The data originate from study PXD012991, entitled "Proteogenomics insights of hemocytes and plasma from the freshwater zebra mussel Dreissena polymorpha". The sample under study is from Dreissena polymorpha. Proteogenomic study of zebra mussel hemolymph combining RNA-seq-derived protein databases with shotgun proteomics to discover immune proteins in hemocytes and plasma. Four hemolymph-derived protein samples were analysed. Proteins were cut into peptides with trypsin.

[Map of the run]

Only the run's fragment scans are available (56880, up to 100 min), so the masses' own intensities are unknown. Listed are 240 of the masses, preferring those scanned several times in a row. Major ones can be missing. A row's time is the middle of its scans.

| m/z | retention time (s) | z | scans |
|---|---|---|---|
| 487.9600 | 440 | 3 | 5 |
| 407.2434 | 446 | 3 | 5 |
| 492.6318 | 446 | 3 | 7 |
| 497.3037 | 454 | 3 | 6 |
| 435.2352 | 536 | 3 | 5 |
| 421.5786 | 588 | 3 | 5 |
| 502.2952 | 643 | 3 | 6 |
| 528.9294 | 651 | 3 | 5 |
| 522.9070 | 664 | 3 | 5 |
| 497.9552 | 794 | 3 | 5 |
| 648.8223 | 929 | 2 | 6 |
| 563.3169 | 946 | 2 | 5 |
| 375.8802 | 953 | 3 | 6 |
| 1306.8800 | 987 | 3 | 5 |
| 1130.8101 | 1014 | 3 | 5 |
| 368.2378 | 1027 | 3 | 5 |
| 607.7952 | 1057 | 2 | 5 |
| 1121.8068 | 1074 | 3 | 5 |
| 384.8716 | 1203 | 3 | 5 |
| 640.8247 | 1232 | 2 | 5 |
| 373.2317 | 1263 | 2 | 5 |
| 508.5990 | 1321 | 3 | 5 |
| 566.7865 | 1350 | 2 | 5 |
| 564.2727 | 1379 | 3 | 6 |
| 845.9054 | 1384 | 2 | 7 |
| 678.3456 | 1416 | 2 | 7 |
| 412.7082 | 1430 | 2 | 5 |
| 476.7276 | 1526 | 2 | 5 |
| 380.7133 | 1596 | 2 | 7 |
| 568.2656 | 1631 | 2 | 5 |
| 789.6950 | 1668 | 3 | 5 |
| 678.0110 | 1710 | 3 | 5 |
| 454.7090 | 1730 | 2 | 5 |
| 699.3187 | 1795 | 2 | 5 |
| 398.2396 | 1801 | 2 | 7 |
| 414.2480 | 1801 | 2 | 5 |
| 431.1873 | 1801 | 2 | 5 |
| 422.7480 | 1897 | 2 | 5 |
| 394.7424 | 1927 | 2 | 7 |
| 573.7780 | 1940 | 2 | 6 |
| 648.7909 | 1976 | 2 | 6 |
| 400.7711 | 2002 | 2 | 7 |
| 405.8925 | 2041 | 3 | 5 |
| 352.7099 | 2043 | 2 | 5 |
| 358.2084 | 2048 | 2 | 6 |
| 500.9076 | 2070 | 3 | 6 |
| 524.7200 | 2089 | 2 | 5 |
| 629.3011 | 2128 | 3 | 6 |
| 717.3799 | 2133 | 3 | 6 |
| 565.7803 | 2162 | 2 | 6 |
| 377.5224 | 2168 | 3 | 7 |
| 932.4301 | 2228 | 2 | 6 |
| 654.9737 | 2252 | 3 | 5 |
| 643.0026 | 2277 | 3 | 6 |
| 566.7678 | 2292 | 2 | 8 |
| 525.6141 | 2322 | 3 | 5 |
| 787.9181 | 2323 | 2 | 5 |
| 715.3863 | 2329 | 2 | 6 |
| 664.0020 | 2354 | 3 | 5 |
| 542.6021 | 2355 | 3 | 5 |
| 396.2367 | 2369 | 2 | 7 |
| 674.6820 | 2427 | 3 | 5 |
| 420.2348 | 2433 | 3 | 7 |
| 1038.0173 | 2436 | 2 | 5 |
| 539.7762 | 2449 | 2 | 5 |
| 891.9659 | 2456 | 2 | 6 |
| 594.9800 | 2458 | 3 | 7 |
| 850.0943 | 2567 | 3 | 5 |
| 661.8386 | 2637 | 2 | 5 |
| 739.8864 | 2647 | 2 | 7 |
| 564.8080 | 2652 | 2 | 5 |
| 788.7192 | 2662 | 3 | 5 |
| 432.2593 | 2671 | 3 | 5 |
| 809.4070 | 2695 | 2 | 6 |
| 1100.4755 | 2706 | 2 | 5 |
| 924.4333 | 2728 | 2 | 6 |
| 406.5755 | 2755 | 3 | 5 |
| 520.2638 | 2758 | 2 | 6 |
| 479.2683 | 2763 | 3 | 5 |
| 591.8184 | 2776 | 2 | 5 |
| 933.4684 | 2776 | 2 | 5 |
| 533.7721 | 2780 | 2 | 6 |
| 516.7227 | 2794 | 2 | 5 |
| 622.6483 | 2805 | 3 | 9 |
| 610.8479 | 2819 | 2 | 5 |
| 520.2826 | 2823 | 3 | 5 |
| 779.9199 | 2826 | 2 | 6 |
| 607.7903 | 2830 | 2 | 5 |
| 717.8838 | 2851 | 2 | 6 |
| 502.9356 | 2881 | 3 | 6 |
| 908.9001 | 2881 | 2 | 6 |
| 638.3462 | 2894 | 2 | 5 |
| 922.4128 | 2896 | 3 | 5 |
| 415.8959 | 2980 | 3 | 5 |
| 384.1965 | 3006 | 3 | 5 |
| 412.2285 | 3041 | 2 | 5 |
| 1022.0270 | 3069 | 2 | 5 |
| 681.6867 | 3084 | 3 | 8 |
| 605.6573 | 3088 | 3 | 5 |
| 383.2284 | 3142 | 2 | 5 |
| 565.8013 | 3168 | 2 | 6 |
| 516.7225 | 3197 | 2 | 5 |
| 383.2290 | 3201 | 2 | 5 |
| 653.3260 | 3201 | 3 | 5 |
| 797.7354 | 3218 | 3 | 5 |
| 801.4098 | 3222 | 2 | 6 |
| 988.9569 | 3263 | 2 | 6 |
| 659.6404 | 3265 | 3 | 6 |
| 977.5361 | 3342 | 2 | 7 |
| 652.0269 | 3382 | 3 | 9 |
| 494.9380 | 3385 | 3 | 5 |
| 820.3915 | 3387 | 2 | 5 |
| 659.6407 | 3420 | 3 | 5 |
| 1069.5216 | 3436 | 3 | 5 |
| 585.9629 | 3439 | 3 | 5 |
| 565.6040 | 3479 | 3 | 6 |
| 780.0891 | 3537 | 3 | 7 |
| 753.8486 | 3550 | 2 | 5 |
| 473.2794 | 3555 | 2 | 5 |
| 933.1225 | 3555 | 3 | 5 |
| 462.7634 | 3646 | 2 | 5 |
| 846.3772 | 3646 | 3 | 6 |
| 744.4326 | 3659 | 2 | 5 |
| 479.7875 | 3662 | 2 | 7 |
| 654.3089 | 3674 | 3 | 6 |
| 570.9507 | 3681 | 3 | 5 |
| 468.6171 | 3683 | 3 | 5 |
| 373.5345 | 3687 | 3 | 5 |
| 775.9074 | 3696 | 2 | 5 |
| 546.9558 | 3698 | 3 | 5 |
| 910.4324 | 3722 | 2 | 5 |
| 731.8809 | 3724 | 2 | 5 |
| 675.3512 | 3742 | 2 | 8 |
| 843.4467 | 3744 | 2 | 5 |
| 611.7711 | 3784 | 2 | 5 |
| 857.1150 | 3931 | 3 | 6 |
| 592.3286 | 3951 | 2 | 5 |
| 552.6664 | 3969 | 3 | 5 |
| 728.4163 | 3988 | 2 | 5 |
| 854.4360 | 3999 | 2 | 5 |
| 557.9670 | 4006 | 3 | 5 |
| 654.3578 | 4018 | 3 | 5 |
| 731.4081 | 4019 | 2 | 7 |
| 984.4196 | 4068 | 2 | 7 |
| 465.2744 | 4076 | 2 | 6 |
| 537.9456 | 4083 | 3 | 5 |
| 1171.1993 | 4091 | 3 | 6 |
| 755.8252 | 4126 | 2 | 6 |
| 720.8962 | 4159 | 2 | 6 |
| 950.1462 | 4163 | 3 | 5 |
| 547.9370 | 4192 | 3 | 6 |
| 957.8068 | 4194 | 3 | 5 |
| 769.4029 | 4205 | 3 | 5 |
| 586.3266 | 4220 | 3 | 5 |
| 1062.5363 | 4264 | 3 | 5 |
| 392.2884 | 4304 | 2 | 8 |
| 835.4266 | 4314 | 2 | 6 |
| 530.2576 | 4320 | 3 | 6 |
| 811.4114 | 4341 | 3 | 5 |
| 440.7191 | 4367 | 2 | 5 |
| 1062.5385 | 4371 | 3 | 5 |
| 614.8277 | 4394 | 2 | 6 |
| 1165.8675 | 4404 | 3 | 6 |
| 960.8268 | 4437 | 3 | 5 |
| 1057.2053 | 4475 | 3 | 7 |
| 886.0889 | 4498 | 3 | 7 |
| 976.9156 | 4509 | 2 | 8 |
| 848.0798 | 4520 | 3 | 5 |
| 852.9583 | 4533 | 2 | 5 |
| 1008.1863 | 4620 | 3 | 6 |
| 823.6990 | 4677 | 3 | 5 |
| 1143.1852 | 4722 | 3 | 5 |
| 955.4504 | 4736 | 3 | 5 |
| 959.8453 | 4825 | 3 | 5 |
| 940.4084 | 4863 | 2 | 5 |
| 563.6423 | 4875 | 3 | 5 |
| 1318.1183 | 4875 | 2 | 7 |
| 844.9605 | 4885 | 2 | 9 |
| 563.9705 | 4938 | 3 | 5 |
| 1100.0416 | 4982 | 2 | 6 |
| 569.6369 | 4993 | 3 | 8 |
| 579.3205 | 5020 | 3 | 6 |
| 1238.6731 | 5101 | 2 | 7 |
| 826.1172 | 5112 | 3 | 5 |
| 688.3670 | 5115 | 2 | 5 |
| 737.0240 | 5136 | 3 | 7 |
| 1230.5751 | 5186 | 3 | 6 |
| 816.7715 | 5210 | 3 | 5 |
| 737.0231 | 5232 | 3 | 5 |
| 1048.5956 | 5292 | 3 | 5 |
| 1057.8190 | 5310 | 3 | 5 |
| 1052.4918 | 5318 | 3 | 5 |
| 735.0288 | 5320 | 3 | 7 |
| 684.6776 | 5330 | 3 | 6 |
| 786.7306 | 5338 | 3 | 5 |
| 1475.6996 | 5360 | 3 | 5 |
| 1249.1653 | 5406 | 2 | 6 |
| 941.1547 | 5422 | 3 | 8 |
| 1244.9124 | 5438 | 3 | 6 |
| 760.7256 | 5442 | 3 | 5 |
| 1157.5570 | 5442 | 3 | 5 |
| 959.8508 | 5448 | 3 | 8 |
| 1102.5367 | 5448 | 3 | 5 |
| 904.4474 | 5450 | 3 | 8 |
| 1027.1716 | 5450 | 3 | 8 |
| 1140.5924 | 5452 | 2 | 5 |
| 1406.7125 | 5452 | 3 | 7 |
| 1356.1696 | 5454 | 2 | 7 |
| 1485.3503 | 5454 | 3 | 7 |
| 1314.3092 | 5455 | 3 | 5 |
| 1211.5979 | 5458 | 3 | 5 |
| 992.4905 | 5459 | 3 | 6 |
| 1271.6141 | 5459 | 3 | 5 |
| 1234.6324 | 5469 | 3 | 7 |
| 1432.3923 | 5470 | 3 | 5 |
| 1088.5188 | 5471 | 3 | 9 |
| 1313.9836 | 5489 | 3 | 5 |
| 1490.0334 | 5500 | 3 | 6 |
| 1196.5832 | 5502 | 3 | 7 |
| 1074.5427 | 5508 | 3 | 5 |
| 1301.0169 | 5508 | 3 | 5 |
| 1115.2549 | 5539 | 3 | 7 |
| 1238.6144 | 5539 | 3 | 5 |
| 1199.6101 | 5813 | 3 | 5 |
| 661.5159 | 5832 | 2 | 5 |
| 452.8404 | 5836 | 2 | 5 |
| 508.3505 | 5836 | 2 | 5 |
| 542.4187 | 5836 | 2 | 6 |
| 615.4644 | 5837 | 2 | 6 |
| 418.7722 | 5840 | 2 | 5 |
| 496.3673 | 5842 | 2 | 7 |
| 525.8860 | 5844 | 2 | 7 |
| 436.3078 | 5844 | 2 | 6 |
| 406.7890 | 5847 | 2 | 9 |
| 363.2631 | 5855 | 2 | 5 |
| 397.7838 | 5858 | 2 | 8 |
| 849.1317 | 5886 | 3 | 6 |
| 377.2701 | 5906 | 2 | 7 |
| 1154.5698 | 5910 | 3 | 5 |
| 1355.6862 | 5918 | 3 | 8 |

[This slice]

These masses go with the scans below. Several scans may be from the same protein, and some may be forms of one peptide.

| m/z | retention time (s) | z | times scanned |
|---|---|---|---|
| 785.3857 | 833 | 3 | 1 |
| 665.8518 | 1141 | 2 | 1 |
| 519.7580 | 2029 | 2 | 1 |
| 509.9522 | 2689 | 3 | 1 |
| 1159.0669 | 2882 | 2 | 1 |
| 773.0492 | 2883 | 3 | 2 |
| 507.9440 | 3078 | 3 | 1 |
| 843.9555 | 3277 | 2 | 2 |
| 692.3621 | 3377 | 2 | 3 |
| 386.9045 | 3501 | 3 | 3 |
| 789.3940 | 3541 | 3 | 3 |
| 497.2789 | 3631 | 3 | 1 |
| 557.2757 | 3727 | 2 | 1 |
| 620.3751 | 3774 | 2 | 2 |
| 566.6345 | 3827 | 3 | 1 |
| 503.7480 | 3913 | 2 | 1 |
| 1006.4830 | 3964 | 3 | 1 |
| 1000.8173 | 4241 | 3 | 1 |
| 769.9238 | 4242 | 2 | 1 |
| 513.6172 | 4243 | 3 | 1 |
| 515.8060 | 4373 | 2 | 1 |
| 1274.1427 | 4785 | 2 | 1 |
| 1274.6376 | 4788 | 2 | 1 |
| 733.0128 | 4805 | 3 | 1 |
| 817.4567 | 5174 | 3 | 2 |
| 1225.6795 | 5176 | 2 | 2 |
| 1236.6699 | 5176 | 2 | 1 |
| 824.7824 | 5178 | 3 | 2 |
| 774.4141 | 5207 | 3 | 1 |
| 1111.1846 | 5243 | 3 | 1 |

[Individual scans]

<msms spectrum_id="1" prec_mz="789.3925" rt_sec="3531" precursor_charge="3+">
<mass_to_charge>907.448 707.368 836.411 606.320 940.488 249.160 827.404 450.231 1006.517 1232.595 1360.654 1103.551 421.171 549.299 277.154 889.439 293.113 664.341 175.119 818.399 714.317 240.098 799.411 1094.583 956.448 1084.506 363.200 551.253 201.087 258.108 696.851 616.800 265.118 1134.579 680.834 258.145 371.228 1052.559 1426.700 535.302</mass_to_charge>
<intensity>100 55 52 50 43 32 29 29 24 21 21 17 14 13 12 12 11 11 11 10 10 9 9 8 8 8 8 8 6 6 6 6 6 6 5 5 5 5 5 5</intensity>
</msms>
Top candidate: YLEGNHLIYEQVAETGVSSTR
Confidence in the match: 99%
Competing matches: none
From: Uncharacterized protein (DPMN_194090, A0A9D3Y3I4)
Peak annotations:
175.12: y1 +R
363.20: y3 +ST
450.23: y4 +S
549.30: y5 +V
606.32: y6 +G
707.37: y7 +T
836.41: y8 +E
907.45: y9 +A
1006.52: y10 +V
1134.58: y11 +Q
277.15: b2 +YL
714.32: b6
827.40: b7 +L
940.49: b8 +I
1103.55: b9 +Y
1232.60: b10 +E
616.80: b10^2
1360.65: b11 +Q
680.83: b11^2
818.40: y8-H2O
889.44: y9-H2O
249.16: a2
799.41: a7
201.09: int(AE)
240.10: int(EQ-H2O)
258.11: int(EQ)
258.15: int(TGV)
265.12: int(YE-CO)
293.11: int(YE)
421.17: int(YEQ)

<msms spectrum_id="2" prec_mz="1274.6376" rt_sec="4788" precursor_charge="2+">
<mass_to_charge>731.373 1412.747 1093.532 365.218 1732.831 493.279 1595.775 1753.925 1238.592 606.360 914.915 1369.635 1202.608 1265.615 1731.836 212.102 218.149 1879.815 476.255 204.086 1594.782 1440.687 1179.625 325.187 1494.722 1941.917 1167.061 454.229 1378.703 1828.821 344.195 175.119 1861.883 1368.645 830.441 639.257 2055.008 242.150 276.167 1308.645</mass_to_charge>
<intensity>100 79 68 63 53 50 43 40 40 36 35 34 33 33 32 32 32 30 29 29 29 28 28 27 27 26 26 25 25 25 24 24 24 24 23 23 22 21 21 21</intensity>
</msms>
Top candidate: LTFPN(deam)LEHTDAEAC(cam)VELLQFAK via the M+1 peak
Confidence in the match: 85%
Competing matches: something unlisted, probability 15%
From: Inverted formin-2 (DPMN_113086, A0A9D4QQH9)
Peak annotations:
218.15: y2 +AK
365.22: y3 +F
493.28: y4 +Q
606.36: y5 +L
1378.70: y12
1594.78: y14 +TD
1731.84: y15 +H
1093.53: y19^2
1167.06: y20^2 +F
1369.64: b12
1440.69: b13 +A
1828.82: b16 +C(cam)VE
914.92: b16^2
1941.92: b17 +L
2055.01: b18 +L
476.26: y4-NH3
344.20: b3-H2O
1265.62: p-NH3^2
242.15: int(LQ)
1595.78: y14 13C
1732.83: y15 13C

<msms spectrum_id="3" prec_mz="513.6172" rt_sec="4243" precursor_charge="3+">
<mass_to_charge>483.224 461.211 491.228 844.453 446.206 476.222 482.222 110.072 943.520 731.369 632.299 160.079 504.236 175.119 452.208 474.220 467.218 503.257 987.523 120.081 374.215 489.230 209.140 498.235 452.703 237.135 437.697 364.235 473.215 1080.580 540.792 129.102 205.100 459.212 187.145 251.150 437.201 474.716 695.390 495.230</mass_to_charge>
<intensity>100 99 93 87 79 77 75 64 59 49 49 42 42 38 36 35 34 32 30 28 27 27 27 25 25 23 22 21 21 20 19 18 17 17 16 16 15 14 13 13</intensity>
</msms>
Top candidate: MTLLHVLVEEAQR
Confidence in the match: 99%
Competing matches: none
From: Inverted formin-2 (DPMN_113086, A0A9D4QQH9)
Peak annotations:
175.12: y1 +R
374.22: y3 +AQ
503.26: y4 +E
632.30: y5 +E
731.37: y6 +V
844.45: y7 +L
943.52: y8 +V
1080.58: y9 +H
540.79: y9^2
695.39: b6
205.10: a2
364.24: int(LLH)
110.07: immonium H

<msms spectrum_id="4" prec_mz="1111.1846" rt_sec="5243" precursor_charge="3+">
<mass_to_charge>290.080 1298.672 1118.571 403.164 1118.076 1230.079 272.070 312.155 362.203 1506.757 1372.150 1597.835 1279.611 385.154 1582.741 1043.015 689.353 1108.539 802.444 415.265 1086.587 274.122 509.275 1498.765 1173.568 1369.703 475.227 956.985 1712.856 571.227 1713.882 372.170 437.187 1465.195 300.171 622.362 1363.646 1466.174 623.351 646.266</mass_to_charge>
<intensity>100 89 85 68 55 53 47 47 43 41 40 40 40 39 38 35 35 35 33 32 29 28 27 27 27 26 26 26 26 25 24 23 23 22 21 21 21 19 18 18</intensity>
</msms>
Top candidate: EC(cam)LWGQVNEMGDSIDVEYGRLEELFSQK
Confidence in the match: 99%
Competing matches: none
From: Inverted formin-2 (DPMN_113086, A0A9D4QQH9)
Peak annotations:
362.20: y3 +SQK
509.28: y4 +F
622.36: y5 +L
1369.70: y11
1498.77: y12 +E
1597.84: y13 +V
1712.86: y14 +D
956.99: y16^2 +SI
1043.02: y18^2 +GD
1108.54: y19^2 +M
1230.08: y21^2 +NE
1279.61: y22^2 +V
1372.15: y24^2 +GQ
1465.20: y25^2 +W
290.08: b2 +EC(cam)
403.16: b3 +L
646.27: b5 +WG
1363.65: y24-NH3^2
272.07: b2-H2O
385.15: b3-H2O
571.23: b4-H2O
274.12: int(C(cam)L)
300.17: int(LW)
372.17: int(WGQ)

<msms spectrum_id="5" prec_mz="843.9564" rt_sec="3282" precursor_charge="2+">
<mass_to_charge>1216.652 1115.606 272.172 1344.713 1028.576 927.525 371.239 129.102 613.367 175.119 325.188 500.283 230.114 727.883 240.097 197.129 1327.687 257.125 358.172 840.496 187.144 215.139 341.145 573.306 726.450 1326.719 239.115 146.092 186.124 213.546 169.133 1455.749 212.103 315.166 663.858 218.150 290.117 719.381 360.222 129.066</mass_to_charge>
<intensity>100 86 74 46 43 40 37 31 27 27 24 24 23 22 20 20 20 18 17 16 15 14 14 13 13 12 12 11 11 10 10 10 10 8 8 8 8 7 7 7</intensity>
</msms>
Top candidate: ITQQTSTSNLLEVPR
Confidence in the match: 99%
Competing matches: none
From: Inverted formin-2 (DPMN_113086, A0A9D4QQH9)
Peak annotations:
175.12: y1 +R
272.17: y2 +P
371.24: y3 +V
500.28: y4 +E
613.37: y5 +L
726.45: y6 +L
840.50: y7 +N
927.53: y8 +S
1028.58: y9 +T
1115.61: y10 +S
1216.65: y11 +T
1344.71: y12 +Q
215.14: b2 +IT
1327.69: y12-NH3
663.86: y12-H2O^2
1455.75: y13-NH3
727.88: y13-H2O^2
197.13: b2-H2O
325.19: b3-H2O
187.14: a2
212.10: int(TQ-H2O)
230.11: int(TQ)
257.13: int(QQ)
315.17: int(SNL)
358.17: int(TQQ)

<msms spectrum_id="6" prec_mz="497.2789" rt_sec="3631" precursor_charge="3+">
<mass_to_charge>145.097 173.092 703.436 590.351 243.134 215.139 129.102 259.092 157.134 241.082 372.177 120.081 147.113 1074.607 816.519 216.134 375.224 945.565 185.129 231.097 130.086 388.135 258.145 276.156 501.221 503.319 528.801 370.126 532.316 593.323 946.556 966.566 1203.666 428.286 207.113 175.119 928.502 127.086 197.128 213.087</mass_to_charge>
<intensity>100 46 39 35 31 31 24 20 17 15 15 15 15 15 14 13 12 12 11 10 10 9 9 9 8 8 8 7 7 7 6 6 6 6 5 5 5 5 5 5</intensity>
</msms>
Top candidate: EKSAEEIKSEVLK
Confidence in the match: 90%
Competing matches: TALEEEIISKVEK via the M+1 peak, probability 5%
Different peptides fit this precursor.
From: TATA element modulatory factor 1 TATA binding domain-containing protein (DPMN_041321, A0A9D4CZ48)
Peak annotations (best match):
147.11: y1 +K
703.44: y6
816.52: y7 +I
945.57: y8 +E
1074.61: y9 +E
258.15: b2 +EK
173.09: b3^2 +S
129.10: y1-H2O
130.09: y1-NH3
528.80: y9-H2O^2
372.18: int(EEI)

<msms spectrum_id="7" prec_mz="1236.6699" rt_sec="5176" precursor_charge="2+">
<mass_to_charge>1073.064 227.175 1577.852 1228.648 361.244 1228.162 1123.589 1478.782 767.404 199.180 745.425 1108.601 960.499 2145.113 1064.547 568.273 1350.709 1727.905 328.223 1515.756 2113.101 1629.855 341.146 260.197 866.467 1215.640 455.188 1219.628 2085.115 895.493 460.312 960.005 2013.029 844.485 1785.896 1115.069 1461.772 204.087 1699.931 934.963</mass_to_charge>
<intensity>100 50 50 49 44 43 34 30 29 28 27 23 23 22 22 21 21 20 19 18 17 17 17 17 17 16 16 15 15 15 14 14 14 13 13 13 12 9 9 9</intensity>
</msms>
Top candidate: LLTPENNIVQEIEIVGNNVTLK and a sodium ion in place of a proton (+21.982 Da), position not fixed by the fragments
Confidence in the match: 90%
Competing matches: none
From: Uncharacterized protein (DPMN_194090, A0A9D3Y3I4)
Peak annotations:
260.20: y2 +LK
361.24: y3 +T
460.31: y4 +V
745.43: y7 +GNN
844.49: y8 +V
1350.71: y12
1478.78: y13 +Q
1577.85: y14 +V
960.01: y17^2 +NNI
2145.11: y19 +PE
1073.06: y19^2
1123.59: y20^2 +T
227.18: b2 +LL
328.22: b3 +T
895.49: b8
1515.76: b13
1727.91: b15 +IV
2013.03: b18 +GNN
1461.77: y13-NH3
1064.55: y19-NH3^2
1115.07: y20-NH3^2
199.18: a2
1699.93: a15
1228.16: p-NH3^2
341.15: int(PEN)
455.19: int(PENN)
568.27: int(PENNI)
960.50: y17^2 13C

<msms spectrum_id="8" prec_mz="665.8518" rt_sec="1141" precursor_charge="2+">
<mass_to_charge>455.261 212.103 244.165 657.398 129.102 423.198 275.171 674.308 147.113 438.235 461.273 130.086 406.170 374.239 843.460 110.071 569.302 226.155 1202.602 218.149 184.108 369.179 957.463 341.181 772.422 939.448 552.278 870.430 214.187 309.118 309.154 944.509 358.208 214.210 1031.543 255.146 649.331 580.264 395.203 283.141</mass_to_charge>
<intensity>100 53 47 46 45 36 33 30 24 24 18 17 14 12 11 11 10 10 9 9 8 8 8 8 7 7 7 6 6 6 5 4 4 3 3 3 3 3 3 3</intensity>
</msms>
Top candidate: KGNSTADPVSVGAK
Confidence in the match: 99%
Competing matches: none
From: Inverted formin-2 (DPMN_113086, A0A9D4QQH9)
Peak annotations:
147.11: y1 +K
218.15: y2 +A
275.17: y3 +G
374.24: y4 +V
461.27: y5 +S
657.40: y7 +PV
772.42: y8 +D
843.46: y9 +A
944.51: y10 +T
1031.54: y11 +S
1202.60: y13 +GN
674.31: b7
870.43: b9 +PV
957.46: b10 +S
129.10: y1-H2O
130.09: y1-NH3
283.14: b3-NH3
939.45: b10-H2O

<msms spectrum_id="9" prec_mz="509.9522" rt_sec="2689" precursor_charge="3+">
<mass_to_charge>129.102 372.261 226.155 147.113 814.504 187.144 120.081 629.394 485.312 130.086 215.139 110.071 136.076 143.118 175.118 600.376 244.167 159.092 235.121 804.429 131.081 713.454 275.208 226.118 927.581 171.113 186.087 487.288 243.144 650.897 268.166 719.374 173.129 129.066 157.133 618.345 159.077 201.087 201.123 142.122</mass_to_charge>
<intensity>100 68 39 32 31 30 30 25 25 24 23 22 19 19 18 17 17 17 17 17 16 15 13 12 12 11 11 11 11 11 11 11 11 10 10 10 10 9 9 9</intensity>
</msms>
Top candidate: ASQNAEITLLDPKK
Confidence in the match: 99%
Competing matches: none
From: Inverted formin-2 (DPMN_113086, A0A9D4QQH9)
Peak annotations:
147.11: y1 +K
275.21: y2 +K
372.26: y3 +P
487.29: y4 +D
600.38: y5 +L
713.45: y6 +L
814.50: y7 +T
927.58: y8 +I
159.08: b2 +AS
129.10: y1-H2O
130.09: y1-NH3
131.08: a2

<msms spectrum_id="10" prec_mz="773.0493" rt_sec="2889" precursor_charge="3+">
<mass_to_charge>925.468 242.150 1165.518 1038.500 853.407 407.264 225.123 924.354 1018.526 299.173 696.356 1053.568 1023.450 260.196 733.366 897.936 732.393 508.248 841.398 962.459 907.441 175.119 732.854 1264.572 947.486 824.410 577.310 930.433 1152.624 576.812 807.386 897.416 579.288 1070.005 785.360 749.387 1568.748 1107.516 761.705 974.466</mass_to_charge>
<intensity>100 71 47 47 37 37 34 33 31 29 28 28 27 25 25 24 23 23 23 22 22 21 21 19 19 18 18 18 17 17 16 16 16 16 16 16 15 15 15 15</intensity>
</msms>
Top candidate: LQGALEHADDDVKTQSSDFIK
Confidence in the match: 99%
Competing matches: none
From: Inverted formin-2 (DPMN_113086, A0A9D4QQH9)
Peak annotations:
260.20: y2 +IK
407.26: y3 +F
696.36: y6 +SSD
824.41: y7 +Q
925.47: y8 +T
1053.57: y9 +K
1152.62: y10 +V
576.81: y10^2
1568.75: y14
853.41: y15^2 +H
974.47: y17^2 +LE
1038.50: y19^2 +GA
242.15: b2 +LQ
299.17: b3 +G
749.39: b7
1165.52: b11
1264.57: b12 +V
807.39: y7-NH3
907.44: y8-H2O
225.12: b2-NH3
577.31: y10^2 13C

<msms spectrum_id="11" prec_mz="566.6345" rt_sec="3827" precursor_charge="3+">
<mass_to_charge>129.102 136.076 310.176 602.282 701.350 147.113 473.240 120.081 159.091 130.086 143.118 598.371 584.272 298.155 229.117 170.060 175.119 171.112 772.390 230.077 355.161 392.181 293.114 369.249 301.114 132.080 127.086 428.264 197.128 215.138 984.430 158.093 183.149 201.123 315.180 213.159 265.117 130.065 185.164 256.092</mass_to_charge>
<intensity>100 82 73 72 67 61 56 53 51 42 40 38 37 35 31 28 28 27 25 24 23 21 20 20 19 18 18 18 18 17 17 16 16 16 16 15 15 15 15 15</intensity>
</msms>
Top candidate: WKLVAVDNAVEYYK
Confidence in the match: 99%
Competing matches: none
From: Uncharacterized protein (DPMN_194090, A0A9D3Y3I4)
Peak annotations:
147.11: y1 +K
310.18: y2 +Y
473.24: y3 +Y
602.28: y4 +E
701.35: y5 +V
772.39: y6 +A
315.18: b2 +WK
158.09: b2^2
428.26: b3 +L
598.37: b5 +VA
129.10: y1-H2O
130.09: y1-NH3
584.27: y4-H2O
984.43: y8-NH3
298.16: b2-NH3
143.12: int(VA-CO)
171.11: int(VA)
185.16: int(LV-CO)
201.12: int(VE-CO)
213.16: int(LV)
229.12: int(VE)
230.08: int(DN)
265.12: int(EY-CO)
293.11: int(EY)
301.11: int(DNA)
392.18: int(VEY)
136.08: immonium Y
159.09: immonium W

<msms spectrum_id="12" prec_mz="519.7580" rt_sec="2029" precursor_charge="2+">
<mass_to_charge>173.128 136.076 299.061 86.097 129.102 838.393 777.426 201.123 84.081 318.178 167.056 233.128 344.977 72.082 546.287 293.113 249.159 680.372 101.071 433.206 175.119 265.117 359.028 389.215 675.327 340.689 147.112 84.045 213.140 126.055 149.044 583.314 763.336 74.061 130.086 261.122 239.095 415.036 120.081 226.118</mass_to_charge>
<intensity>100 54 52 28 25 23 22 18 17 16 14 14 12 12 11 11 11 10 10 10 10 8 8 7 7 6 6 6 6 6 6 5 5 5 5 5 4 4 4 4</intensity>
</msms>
Top candidate: TVYELDGNK
Confidence in the match: 99%
Competing matches: none
From: Uncharacterized protein (DPMN_194090, A0A9D3Y3I4)
Peak annotations:
147.11: y1 +K
318.18: y3 +GN
433.21: y4 +D
546.29: y5 +L
675.33: y6 +E
838.39: y7 +Y
201.12: b2 +TV
129.10: y1-H2O
130.09: y1-NH3
74.06: a1
173.13: a2
265.12: int(YE-CO)
293.11: int(YE)
72.08: immonium V
84.05: immonium E-H2O
84.08: immonium K-NH3
86.10: immonium L/I
136.08: immonium Y

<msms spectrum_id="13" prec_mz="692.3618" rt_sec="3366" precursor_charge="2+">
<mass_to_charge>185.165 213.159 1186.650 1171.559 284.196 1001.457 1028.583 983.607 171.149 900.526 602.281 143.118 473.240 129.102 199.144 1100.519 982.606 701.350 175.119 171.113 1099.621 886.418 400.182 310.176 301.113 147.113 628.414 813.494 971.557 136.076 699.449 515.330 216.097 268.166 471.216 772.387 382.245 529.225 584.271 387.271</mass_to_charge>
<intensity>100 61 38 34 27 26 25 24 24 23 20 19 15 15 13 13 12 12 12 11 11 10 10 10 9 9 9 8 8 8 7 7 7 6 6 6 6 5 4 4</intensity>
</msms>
Relative to scan 11, this peptide measures about 314.17 Da lighter. Recurring here: scan 11's y1, y2, y3, y4, y5 and y6. Moved by the same mass: that scan's b5 to 284.20 (b3 here).
Top candidate: LVAVDNAVEYYK
Confidence in the match: 99%
Competing matches: none
From: Uncharacterized protein (DPMN_194090, A0A9D3Y3I4)
Peak annotations:
147.11: y1 +K
310.18: y2 +Y
473.24: y3 +Y
602.28: y4 +E
701.35: y5 +V
772.39: y6 +A
1001.46: y8 +DN
1100.52: y9 +V
1171.56: y10 +A
213.16: b2 +LV
284.20: b3 +A
129.10: y1-H2O
584.27: y4-H2O
185.17: a2
143.12: int(VA-CO)
171.11: int(VA)
301.11: int(DNA)
400.18: int(AVDN)
136.08: immonium Y

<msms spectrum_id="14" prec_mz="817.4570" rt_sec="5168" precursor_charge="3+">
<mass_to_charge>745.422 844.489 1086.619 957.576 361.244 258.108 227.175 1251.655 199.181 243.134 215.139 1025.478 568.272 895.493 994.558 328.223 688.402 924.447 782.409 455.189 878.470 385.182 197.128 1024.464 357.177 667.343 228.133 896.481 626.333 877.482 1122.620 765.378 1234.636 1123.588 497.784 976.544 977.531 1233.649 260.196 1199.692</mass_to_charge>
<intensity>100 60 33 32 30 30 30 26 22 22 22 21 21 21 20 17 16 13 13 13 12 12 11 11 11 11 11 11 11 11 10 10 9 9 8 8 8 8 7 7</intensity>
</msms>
Compared with scan 7, this peptide measures about 21.98 Da lighter. The peaks in common include that scan's b2, b3, b8, y2, y3, y7 and y8.
Top candidate: LLTPENNIVQEIEIVGNNVTLK
Confidence in the match: 99%
Competing matches: none
From: Uncharacterized protein (DPMN_194090, A0A9D3Y3I4)
Peak annotations:
260.20: y2 +LK
361.24: y3 +T
688.40: y6 +NNV
745.42: y7 +G
844.49: y8 +V
957.58: y9 +I
1086.62: y10 +E
1199.69: y11 +I
227.18: b2 +LL
328.22: b3 +T
782.41: b7
895.49: b8 +I
994.56: b9 +V
1122.62: b10 +Q
1251.66: b11 +E
765.38: b7-NH3
877.48: b8-H2O
878.47: b8-NH3
976.54: b9-H2O
977.53: b9-NH3
1233.65: b11-H2O
1234.64: b11-NH3
199.18: a2
197.13: int(LT-H2O)
215.14: int(LT)
228.13: int(NI)
243.13: int(EI)
258.11: int(QE)
357.18: int(VQE)
385.18: int(VGNN)
455.19: int(PENN)
568.27: int(PENNI)
667.34: int(PENNIV)

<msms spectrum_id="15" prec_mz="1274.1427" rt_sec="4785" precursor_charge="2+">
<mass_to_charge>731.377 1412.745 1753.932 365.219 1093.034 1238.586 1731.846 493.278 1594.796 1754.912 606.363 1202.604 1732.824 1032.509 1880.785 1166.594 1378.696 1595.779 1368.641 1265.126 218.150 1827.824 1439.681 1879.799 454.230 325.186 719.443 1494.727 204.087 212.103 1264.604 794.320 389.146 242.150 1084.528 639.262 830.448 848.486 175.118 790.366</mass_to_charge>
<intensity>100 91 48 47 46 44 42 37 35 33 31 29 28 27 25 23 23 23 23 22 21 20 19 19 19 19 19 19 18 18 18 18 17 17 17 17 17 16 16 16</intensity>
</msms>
Top candidate: LTFPNLEHTDAEAC(cam)VELLQFAK via the M+1 peak
Confidence in the match: 99%
Competing matches: none
From: Inverted formin-2 (DPMN_113086, A0A9D4QQH9)
Peak annotations:
218.15: y2 +AK
365.22: y3 +F
493.28: y4 +Q
606.36: y5 +L
719.44: y6 +L
848.49: y7 +E
1378.70: y12
1594.80: y14 +TD
1731.85: y15 +H
1093.03: y19^2
1368.64: b12
1439.68: b13 +A
1827.82: b16 +C(cam)VE
1084.53: y19-NH3^2
1265.13: p-NH3^2
325.19: int(PNL)
454.23: int(PNLE)

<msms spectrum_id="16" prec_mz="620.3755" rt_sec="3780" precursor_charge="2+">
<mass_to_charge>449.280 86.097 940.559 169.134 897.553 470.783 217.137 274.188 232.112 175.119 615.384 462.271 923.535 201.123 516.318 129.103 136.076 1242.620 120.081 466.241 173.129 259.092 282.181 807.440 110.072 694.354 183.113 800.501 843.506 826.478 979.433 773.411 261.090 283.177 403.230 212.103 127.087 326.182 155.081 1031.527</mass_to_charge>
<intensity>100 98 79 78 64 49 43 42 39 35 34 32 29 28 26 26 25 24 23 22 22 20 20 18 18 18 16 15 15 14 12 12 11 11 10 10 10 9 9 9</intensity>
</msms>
Top candidate: LSVPGK(carb)VLEVR
Confidence in the match: 90%
Competing matches: none
From: Uncharacterized protein (DPMN_194090, A0A9D3Y3I4)
Peak annotations:
175.12: y1 +R
274.19: y2 +V
403.23: y3 +E
516.32: y4 +L
615.38: y5 +V
843.51: y7 +GK(carb)
940.56: y8 +P
470.78: y8^2
201.12: b2 +LS
826.48: y7-NH3
923.54: y8-NH3
462.27: y8-NH3^2
183.11: b2-H2O
282.18: b3-H2O
173.13: a2
127.09: int(PG-CO)
155.08: int(PG)
326.18: int(PGK(carb))
86.10: immonium L/I

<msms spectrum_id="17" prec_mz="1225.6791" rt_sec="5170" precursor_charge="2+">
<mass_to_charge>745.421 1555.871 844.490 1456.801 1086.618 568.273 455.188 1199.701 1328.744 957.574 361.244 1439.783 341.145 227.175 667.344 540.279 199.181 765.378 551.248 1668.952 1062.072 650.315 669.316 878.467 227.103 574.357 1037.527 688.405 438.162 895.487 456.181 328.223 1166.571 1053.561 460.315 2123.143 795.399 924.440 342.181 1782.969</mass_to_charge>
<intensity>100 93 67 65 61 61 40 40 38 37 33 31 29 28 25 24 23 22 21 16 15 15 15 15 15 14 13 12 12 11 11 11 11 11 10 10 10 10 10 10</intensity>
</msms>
Same neutral mass as scan 14, at another charge and at about the same time. Recurring here: scan 14's b8, y3, y6, y7, y8, y9, y10 and y11.
Top candidate: LLTPENNIVQEIEIVGNNVTLK
Confidence in the match: 99%
Competing matches: none
From: Uncharacterized protein (DPMN_194090, A0A9D3Y3I4)
Peak annotations:
361.24: y3 +TLK
460.32: y4 +V
574.36: y5 +N
688.41: y6 +N
745.42: y7 +G
844.49: y8 +V
957.57: y9 +I
1086.62: y10 +E
1199.70: y11 +I
1328.74: y12 +E
1456.80: y13 +Q
1555.87: y14 +V
1668.95: y15 +I
2123.14: y19
1062.07: y19^2
227.18: b2 +LL
328.22: b3 +T
895.49: b8
1439.78: y13-NH3
1053.56: y19-NH3^2
765.38: b7-NH3
878.47: b8-NH3
199.18: a2
227.10: int(PE)
341.15: int(PEN)
455.19: int(PENN)
568.27: int(PENNI)
667.34: int(PENNIV)

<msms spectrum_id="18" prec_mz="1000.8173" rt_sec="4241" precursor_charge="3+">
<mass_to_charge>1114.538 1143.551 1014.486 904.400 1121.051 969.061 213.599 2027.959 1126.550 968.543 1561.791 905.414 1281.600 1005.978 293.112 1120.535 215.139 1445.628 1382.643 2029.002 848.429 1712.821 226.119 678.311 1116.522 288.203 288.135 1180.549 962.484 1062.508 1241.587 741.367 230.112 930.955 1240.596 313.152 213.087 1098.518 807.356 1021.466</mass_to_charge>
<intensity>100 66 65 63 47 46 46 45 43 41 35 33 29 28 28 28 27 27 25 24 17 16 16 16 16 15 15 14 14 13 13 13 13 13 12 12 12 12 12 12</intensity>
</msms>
Top candidate: TIWTQTEIPAFTTQTTSMNSVEEKEK
Confidence in the match: 90%
Competing matches: none
From: Inverted formin-2 (DPMN_113086, A0A9D4QQH9)
Peak annotations:
848.43: y7
962.48: y8 +N
1180.55: y10 +SM
1281.60: y11 +T
1382.64: y12 +T
1712.82: y15 +TTQ
2027.96: y18 +PAF
1014.49: y18^2
215.14: b2 +TI
1005.98: y18-NH3^2
1062.51: y19-NH3^2
1126.55: y20-H2O^2
1241.59: y22-NH3^2

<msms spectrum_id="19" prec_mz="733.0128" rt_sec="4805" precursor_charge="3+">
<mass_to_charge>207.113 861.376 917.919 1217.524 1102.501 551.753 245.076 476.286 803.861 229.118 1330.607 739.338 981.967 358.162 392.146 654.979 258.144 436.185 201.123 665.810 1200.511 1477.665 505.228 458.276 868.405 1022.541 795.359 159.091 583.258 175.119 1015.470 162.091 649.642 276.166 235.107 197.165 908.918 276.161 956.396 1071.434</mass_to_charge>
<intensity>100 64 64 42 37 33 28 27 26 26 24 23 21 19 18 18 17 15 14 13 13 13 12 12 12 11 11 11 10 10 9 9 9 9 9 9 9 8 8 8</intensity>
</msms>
Top candidate: SFKLDEFLDSFREFC(cam)EK
Confidence in the match: 99%
Competing matches: none
From: Inverted formin-2 (DPMN_113086, A0A9D4QQH9)
Peak annotations:
436.19: y3 +C(cam)EK
583.26: y4 +F
868.41: y6 +RE
1015.47: y7 +F
1102.50: y8 +S
551.75: y8^2
1217.52: y9 +D
1330.61: y10 +L
665.81: y10^2
1477.67: y11 +F
739.34: y11^2
803.86: y12^2 +E
861.38: y13^2 +D
917.92: y14^2 +L
981.97: y15^2 +K
654.98: y15^3
235.11: b2 +SF
476.29: b4 +KL
258.14: y2-H2O
1200.51: y9-NH3
795.36: y12-NH3^2
908.92: y14-H2O^2
458.28: b4-H2O
207.11: a2
201.12: int(LD-CO)
229.12: int(LD)
245.08: int(DE)
358.16: int(LDE)
392.15: int(DEF)
505.23: int(LDEF)

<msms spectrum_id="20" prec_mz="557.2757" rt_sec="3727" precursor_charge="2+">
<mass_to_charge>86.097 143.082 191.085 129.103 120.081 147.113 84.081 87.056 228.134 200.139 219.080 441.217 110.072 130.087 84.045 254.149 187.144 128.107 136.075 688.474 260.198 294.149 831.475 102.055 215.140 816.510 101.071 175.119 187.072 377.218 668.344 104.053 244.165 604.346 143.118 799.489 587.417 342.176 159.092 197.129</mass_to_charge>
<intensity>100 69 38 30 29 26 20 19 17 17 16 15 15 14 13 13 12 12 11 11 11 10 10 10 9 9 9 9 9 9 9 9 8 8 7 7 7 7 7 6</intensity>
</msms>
Top candidate: SMNINIFM(ox)K
Confidence in the match: 99%
Competing matches: none
From: Inverted formin-2 (DPMN_113086, A0A9D4QQH9)
Peak annotations:
147.11: y1 +K
294.15: y2 +M(ox)
441.22: y3 +F
668.34: y5 +NI
219.08: b2 +SM
129.10: y1-H2O
130.09: y1-NH3
377.22: y3-CH4SO
604.35: y5-CH4SO
831.48: y7-CH4SO
191.09: a2
342.18: int(NIN)
84.08: immonium K-NH3
86.10: immonium L/I
87.06: immonium N
104.05: immonium M
120.08: immonium F

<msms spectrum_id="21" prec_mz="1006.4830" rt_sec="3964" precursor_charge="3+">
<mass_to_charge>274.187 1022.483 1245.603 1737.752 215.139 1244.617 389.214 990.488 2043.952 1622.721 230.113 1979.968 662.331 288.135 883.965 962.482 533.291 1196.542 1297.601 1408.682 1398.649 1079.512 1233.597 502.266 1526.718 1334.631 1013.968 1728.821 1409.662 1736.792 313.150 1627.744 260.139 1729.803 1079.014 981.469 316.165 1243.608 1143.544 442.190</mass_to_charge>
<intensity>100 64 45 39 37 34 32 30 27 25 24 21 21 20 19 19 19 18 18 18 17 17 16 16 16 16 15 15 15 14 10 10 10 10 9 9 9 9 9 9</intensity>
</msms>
Top candidate: TIWTQTEIPAFTTQTTSM(ox)NSVEEKEK via the M+1 peak
Confidence in the match: 65%
Competing matches: TIWTQ(deam)TEIPAFTTQTTSM(ox)NSVEEKEK, probability 35%
Deamidation and a 13C precursor both add about 1 Da.
From: Inverted formin-2 (DPMN_113086, A0A9D4QQH9)
Peak annotations (best match):
533.29: y4
662.33: y5 +E
962.48: y8 +NSV
1196.54: y10 +SM(ox)
1297.60: y11 +T
1398.65: y12 +T
1526.72: y13 +Q
1627.74: y14 +T
1728.82: y15 +T
2043.95: y18 +PAF
1022.48: y18^2
1079.01: y19^2 +I
1143.54: y20^2 +E
215.14: b2 +TI
502.27: b4 +WT
1233.60: y11-CH4SO
990.49: y18-CH4SO^2
1013.97: y18-NH3^2
316.17: int(PAF)
1079.51: y19^2 13C

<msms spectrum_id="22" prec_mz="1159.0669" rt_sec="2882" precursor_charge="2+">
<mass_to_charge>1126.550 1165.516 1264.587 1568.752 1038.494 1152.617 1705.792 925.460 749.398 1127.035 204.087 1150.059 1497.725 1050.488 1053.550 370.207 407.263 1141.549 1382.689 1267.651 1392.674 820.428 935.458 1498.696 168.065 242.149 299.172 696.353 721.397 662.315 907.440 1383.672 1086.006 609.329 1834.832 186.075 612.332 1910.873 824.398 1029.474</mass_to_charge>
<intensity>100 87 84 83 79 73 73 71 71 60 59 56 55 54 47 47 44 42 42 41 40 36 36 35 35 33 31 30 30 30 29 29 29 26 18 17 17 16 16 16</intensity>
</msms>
Same neutral mass as scan 10, in a different charge state and at about the same time. Recurring here: that scan's y3, y6, y7, y8, y9, y10, y14 and y19^2.
Top candidate: LQGALEHADDDVKTQSSDFIK
Confidence in the match: 99%
Competing matches: none
From: Inverted formin-2 (DPMN_113086, A0A9D4QQH9)
Peak annotations:
407.26: y3 +FIK
609.33: y5 +SD
696.35: y6 +S
824.40: y7 +Q
925.46: y8 +T
1053.55: y9 +K
1152.62: y10 +V
1267.65: y11 +D
1382.69: y12 +D
1497.73: y13 +D
1568.75: y14 +A
1705.79: y15 +H
1834.83: y16 +E
1038.49: y19^2 +GAL
242.15: b2 +LQ
299.17: b3 +G
370.21: b4 +A
612.33: b6 +LE
749.40: b7 +H
820.43: b8 +A
935.46: b9 +D
1050.49: b10 +D
1165.52: b11 +D
1264.59: b12 +V
1392.67: b13 +K
1910.87: b18
1029.47: b19^2 +F
1086.01: b20^2 +I
907.44: y8-H2O
721.40: a7
1150.06: p-H2O^2

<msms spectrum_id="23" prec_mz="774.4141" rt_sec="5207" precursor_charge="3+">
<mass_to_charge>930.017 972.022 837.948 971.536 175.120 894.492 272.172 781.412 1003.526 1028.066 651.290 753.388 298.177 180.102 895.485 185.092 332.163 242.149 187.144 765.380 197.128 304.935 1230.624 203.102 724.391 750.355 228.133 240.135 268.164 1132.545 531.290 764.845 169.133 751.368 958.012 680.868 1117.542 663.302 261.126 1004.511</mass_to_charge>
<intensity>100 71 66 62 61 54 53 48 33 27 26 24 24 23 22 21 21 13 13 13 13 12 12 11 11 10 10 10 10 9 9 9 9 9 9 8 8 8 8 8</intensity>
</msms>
Top candidate: TTIM(ox)ALINSIIFANENIRDR
Confidence in the match: 90%
Competing matches: none
From: Inverted formin-2 (DPMN_113086, A0A9D4QQH9)
Peak annotations:
175.12: y1 +R
680.87: y11^2
724.39: y12^2 +S
781.41: y13^2 +N
837.95: y14^2 +I
894.49: y15^2 +L
930.02: y16^2 +A
1003.53: y17^2 +M(ox)
203.10: b2 +TT
1117.54: y9-NH3
1230.62: y10-NH3
185.09: b2-H2O
298.18: b3-H2O
228.13: int(IN)
261.13: int(IM(ox))
332.16: int(IM(ox)A)

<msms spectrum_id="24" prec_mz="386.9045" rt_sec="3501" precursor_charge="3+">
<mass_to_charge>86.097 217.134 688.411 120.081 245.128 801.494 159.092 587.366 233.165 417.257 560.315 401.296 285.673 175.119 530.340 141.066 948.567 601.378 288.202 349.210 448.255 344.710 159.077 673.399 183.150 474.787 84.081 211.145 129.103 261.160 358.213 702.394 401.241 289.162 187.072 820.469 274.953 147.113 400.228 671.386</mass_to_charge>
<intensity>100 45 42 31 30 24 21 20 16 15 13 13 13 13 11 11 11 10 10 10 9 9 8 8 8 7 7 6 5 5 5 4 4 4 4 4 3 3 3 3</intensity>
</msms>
Top candidate: IPFLSALNRK
Confidence in the match: 99%
Competing matches: none
From: Inverted formin-2 (DPMN_113086, A0A9D4QQH9)
Peak annotations:
147.11: y1 +K
417.26: y3 +NR
530.34: y4 +L
601.38: y5 +A
688.41: y6 +S
344.71: y6^2
801.49: y7 +L
948.57: y8 +F
474.79: y8^2
349.21: y9^3 +P
211.15: b2 +IP
358.21: b3 +F
129.10: y1-H2O
400.23: y3-NH3
671.39: y6-NH3
183.15: a2
141.07: int(SA-H2O)
159.08: int(SA)
217.13: int(PF-CO)
233.17: int(FL-CO)
245.13: int(PF)
261.16: int(FL)
84.08: immonium K-NH3
86.10: immonium L/I
120.08: immonium F

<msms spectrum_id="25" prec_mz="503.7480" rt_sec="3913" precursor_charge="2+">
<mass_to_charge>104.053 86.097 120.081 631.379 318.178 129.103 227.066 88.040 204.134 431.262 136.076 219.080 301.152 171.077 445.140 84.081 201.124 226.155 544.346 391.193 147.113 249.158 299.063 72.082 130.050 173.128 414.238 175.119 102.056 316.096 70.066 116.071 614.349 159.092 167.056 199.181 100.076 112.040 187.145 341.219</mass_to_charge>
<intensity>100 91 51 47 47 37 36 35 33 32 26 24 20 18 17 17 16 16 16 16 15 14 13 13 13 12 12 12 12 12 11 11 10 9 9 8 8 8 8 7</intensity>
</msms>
Top candidate: (ac)-SDMSLLNGK
Confidence in the match: 99%
Competing matches: none
From: Uncharacterized protein (DPMN_194090, A0A9D3Y3I4)
Peak annotations:
147.11: y1 +K
204.13: y2 +G
318.18: y3 +N
431.26: y4 +L
544.35: y5 +L
631.38: y6 +S
130.05: b1 +(ac)-S
129.10: y1-H2O
301.15: y3-NH3
414.24: y4-NH3
614.35: y6-NH3
227.07: b2-H2O
445.14: b4-H2O
102.06: a1
173.13: int(SL-CO)
201.12: int(SL)
219.08: int(MS)
341.22: int(LLN)
84.08: immonium K-NH3
86.10: immonium L/I
88.04: immonium D
104.05: immonium M

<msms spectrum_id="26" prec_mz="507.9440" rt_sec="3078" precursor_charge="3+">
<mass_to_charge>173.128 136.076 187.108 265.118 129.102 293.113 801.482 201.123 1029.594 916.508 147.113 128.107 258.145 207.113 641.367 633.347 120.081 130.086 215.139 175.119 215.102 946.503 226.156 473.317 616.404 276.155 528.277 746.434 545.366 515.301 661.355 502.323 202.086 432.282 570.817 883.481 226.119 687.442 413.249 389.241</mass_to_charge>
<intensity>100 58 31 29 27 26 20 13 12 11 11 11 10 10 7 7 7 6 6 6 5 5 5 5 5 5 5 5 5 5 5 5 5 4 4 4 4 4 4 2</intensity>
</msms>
Compared with scan 12, this peptide measures about 483.31 Da heavier. Recurring here: that scan's b2 and y1. Shifted by that mass: scan 12's y3 to 801.48 (y7 here), y4 to 916.51 (y8 here), y5 to 1029.59 (y9 here).
Top candidate: TVYELDGNKLLEK
Confidence in the match: 99%
Competing matches: none
From: Uncharacterized protein (DPMN_194090, A0A9D3Y3I4)
Peak annotations:
147.11: y1 +K
276.16: y2 +E
389.24: y3 +L
502.32: y4 +L
801.48: y7 +GNK
916.51: y8 +D
1029.59: y9 +L
515.30: y9^2
661.36: y11^2 +YE
201.12: b2 +TV
129.10: y1-H2O
130.09: y1-NH3
258.15: y2-H2O
570.82: y10-H2O^2
173.13: a2
265.12: int(YE-CO)
293.11: int(YE)
413.25: int(GNKL)
136.08: immonium Y

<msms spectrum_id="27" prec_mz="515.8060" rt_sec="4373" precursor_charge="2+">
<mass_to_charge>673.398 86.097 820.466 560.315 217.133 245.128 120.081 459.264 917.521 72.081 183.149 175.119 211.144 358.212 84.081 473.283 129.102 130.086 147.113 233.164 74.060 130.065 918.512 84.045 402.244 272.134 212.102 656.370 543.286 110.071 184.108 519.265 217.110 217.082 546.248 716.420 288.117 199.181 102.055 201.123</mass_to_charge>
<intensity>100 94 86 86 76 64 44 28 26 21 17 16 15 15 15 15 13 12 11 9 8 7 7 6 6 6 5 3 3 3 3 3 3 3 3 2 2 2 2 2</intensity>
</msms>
Relative to scan 24, this peptide measures about 128.09 Da lighter. Shared peaks include scan 24's b2 and b3. Shifted by that mass: that scan's y4 to 402.24 (y3 here), y5 to 473.28 (y4 here), y6 to 560.32 (y5 here), y7 to 673.40 (y6 here), y8 to 820.47 (y7 here).
Top candidate: IPFLSALNR
Confidence in the match: 99%
Competing matches: none
From: Inverted formin-2 (DPMN_113086, A0A9D4QQH9)
Peak annotations:
175.12: y1 +R
402.24: y3 +LN
473.28: y4 +A
560.32: y5 +S
673.40: y6 +L
820.47: y7 +F
917.52: y8 +P
459.26: y8^2
211.14: b2 +IP
358.21: b3 +F
272.13: y2-NH3
543.29: y5-NH3
656.37: y6-NH3
183.15: a2
201.12: int(LS)
217.13: int(PF-CO)
245.13: int(PF)
86.10: immonium L/I
120.08: immonium F

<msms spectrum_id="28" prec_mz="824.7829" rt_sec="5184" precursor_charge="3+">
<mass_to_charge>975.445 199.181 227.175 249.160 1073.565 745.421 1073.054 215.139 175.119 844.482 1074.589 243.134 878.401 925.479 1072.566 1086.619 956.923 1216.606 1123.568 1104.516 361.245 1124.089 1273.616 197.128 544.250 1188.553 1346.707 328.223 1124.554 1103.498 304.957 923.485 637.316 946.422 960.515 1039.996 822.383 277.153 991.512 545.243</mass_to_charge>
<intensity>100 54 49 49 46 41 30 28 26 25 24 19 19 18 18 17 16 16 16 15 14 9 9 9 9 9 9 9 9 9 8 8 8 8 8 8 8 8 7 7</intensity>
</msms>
Top candidate: LLTPENNIVQEIEIVGNNVTLK and a sodium ion in place of a proton (+21.982 Da), position not fixed by the fragments
Confidence in the match: 40%
Competing matches: something unlisted, probability 60%
From: Uncharacterized protein (DPMN_194090, A0A9D3Y3I4), if the peptide is right
Peak annotations:
361.25: y3 +TLK
745.42: y7
844.48: y8 +V
1086.62: y10 +EI
1073.05: y19^2
1123.57: y20^2 +T
227.18: b2 +LL
328.22: b3 +T
1273.62: b11
199.18: a2

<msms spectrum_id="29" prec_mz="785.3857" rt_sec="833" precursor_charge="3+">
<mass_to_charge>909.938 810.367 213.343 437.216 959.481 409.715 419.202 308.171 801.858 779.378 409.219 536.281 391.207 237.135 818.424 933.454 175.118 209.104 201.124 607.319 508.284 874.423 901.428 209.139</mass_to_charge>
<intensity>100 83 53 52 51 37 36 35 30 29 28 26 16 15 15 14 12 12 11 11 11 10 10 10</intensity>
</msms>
Top candidate: EVAHVAKPTSGQTDDNTTGNRR
Confidence in the match: 90%
Competing matches: none
From: Inverted formin-2 (DPMN_113086, A0A9D4QQH9)
Peak annotations:
175.12: y1 +R
818.42: y7
409.72: y7^2
933.45: y8 +D
810.37: y15^2
874.42: y16^2 +K
909.94: y17^2 +A
959.48: y18^2 +V
437.22: b4
536.28: b5 +V
607.32: b6 +A
801.86: y15-NH3^2
901.43: y17-NH3^2
419.20: b4-H2O
201.12: a2
409.22: a4
779.38: p-H2O^3
209.10: int(AH)
209.14: int(HV-CO)
237.14: int(HV)
308.17: int(VAH)

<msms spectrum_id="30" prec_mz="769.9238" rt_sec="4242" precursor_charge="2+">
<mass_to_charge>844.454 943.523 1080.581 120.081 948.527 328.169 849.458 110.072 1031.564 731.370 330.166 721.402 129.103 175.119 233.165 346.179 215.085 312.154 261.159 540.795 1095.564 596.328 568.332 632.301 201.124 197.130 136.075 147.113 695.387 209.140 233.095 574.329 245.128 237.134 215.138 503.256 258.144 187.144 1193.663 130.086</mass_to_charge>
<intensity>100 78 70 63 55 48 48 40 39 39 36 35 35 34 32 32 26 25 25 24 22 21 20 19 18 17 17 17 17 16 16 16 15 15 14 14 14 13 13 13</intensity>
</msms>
The same neutral mass as scan 3, at another charge and at about the same time. Shared peaks include scan 3's y1, y4, y5, y6, y7, y8, y9 and y9^2.
Top candidate: MTLLHVLVEEAQR
Confidence in the match: 99%
Competing matches: none
From: Inverted formin-2 (DPMN_113086, A0A9D4QQH9)
Peak annotations:
175.12: y1 +R
503.26: y4 +EAQ
632.30: y5 +E
731.37: y6 +V
844.45: y7 +L
943.52: y8 +V
1080.58: y9 +H
540.80: y9^2
1193.66: y10 +L
233.10: b2 +MT
346.18: b3 +L
596.33: b5 +LH
695.39: b6 +V
215.09: b2-H2O
328.17: b3-H2O
568.33: a5
209.14: int(HV-CO)
237.13: int(HV)
110.07: immonium H
Probably co-isolated: LTDIM(ox)VQFQALSR (2+, m/z 769.41): b2 215.14, b3 330.17, y5 574.33, y6 721.40, y7 849.46, y8 948.53, y9 1095.56

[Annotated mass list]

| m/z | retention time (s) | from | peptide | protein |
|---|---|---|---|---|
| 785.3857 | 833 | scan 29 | EVAHVAKPTSGQTDDNTTGNRR | Inverted formin-2 (A0A9D4QQH9) |
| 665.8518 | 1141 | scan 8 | KGNSTADPVSVGAK | Inverted formin-2 (A0A9D4QQH9) |
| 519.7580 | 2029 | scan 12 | TVYELDGNK | Uncharacterized protein (A0A9D3Y3I4) |
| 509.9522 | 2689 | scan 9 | ASQNAEITLLDPKK | Inverted formin-2 (A0A9D4QQH9) |
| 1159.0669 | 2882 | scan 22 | LQGALEHADDDVKTQSSDFIK | Inverted formin-2 (A0A9D4QQH9) |
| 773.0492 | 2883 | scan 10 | LQGALEHADDDVKTQSSDFIK | Inverted formin-2 (A0A9D4QQH9) |
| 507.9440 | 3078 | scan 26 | TVYELDGNKLLEK | Uncharacterized protein (A0A9D3Y3I4) |
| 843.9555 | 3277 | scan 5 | ITQQTSTSNLLEVPR | Inverted formin-2 (A0A9D4QQH9) |
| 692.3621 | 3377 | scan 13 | LVAVDNAVEYYK | Uncharacterized protein (A0A9D3Y3I4) |
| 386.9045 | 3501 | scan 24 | IPFLSALNRK | Inverted formin-2 (A0A9D4QQH9) |
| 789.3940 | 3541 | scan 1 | YLEGNHLIYEQVAETGVSSTR | Uncharacterized protein (A0A9D3Y3I4) |
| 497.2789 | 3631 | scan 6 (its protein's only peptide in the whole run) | EKSAEEIKSEVLK | TATA element modulatory factor 1 TATA binding domain-containing protein (A0A9D4CZ48) (rests on one peptide) |
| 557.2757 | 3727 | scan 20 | SMNINIFM(ox)K | Inverted formin-2 (A0A9D4QQH9) |
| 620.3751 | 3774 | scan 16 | LSVPGK(carb)VLEVR | Uncharacterized protein (A0A9D3Y3I4) |
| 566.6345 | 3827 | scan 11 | WKLVAVDNAVEYYK | Uncharacterized protein (A0A9D3Y3I4) |
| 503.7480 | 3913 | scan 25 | (ac)-SDMSLLNGK | Uncharacterized protein (A0A9D3Y3I4) |
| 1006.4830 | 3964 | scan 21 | TIWTQTEIPAFTTQTTSM(ox)NSVEEKEK via the M+1 peak (uncertain) | Inverted formin-2 (A0A9D4QQH9) |
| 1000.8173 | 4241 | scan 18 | TIWTQTEIPAFTTQTTSMNSVEEKEK | Inverted formin-2 (A0A9D4QQH9) |
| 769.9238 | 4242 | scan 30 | MTLLHVLVEEAQR | Inverted formin-2 (A0A9D4QQH9) |
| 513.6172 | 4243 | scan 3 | MTLLHVLVEEAQR | Inverted formin-2 (A0A9D4QQH9) |
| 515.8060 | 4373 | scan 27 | IPFLSALNR | Inverted formin-2 (A0A9D4QQH9) |
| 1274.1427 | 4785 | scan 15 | LTFPNLEHTDAEAC(cam)VELLQFAK via the M+1 peak | Inverted formin-2 (A0A9D4QQH9) |
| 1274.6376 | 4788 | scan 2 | LTFPN(deam)LEHTDAEAC(cam)VELLQFAK via the M+1 peak | Inverted formin-2 (A0A9D4QQH9) |
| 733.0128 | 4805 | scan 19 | SFKLDEFLDSFREFC(cam)EK | Inverted formin-2 (A0A9D4QQH9) |
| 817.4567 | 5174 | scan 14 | LLTPENNIVQEIEIVGNNVTLK | Uncharacterized protein (A0A9D3Y3I4) |
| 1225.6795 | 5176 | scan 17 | LLTPENNIVQEIEIVGNNVTLK | Uncharacterized protein (A0A9D3Y3I4) |
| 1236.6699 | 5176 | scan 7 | LLTPENNIVQEIEIVGNNVTLK with a sodium ion in place of a proton (+21.982 Da); the site is not settled | Uncharacterized protein (A0A9D3Y3I4) |
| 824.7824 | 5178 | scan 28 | LLTPENNIVQEIEIVGNNVTLK with a sodium ion in place of a proton (+21.982 Da) (unlocalised) (only a guess) | Uncharacterized protein (A0A9D3Y3I4), if the peptide is right |
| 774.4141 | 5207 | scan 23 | TTIM(ox)ALINSIIFANENIRDR | Inverted formin-2 (A0A9D4QQH9) |
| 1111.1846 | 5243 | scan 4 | EC(cam)LWGQVNEMGDSIDVEYGRLEELFSQK | Inverted formin-2 (A0A9D4QQH9) |

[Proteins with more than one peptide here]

- Scans 1, 7, 11, 12, 13, 14, 16, 17, 25 and 26: 8 peptides of Uncharacterized protein (DPMN_194090, A0A9D3Y3I4). These scans cover residues 2-24, 39-71, 90-102 and 114-134 of its 139 residues. Scan 28 may belong here too.
- Scans 2, 3, 4, 5, 8, 9, 10, 15, 18, 19, 20, 21, 22, 23, 24, 27, 29 and 30: 14 peptides of Inverted formin-2 (DPMN_113086, A0A9D4QQH9). These scans cover residues 177-217, 271-302, 441-460, 736-808, 960-972, 1013-1033, 1066-1082 and 1149-1162 of its 1162 residues.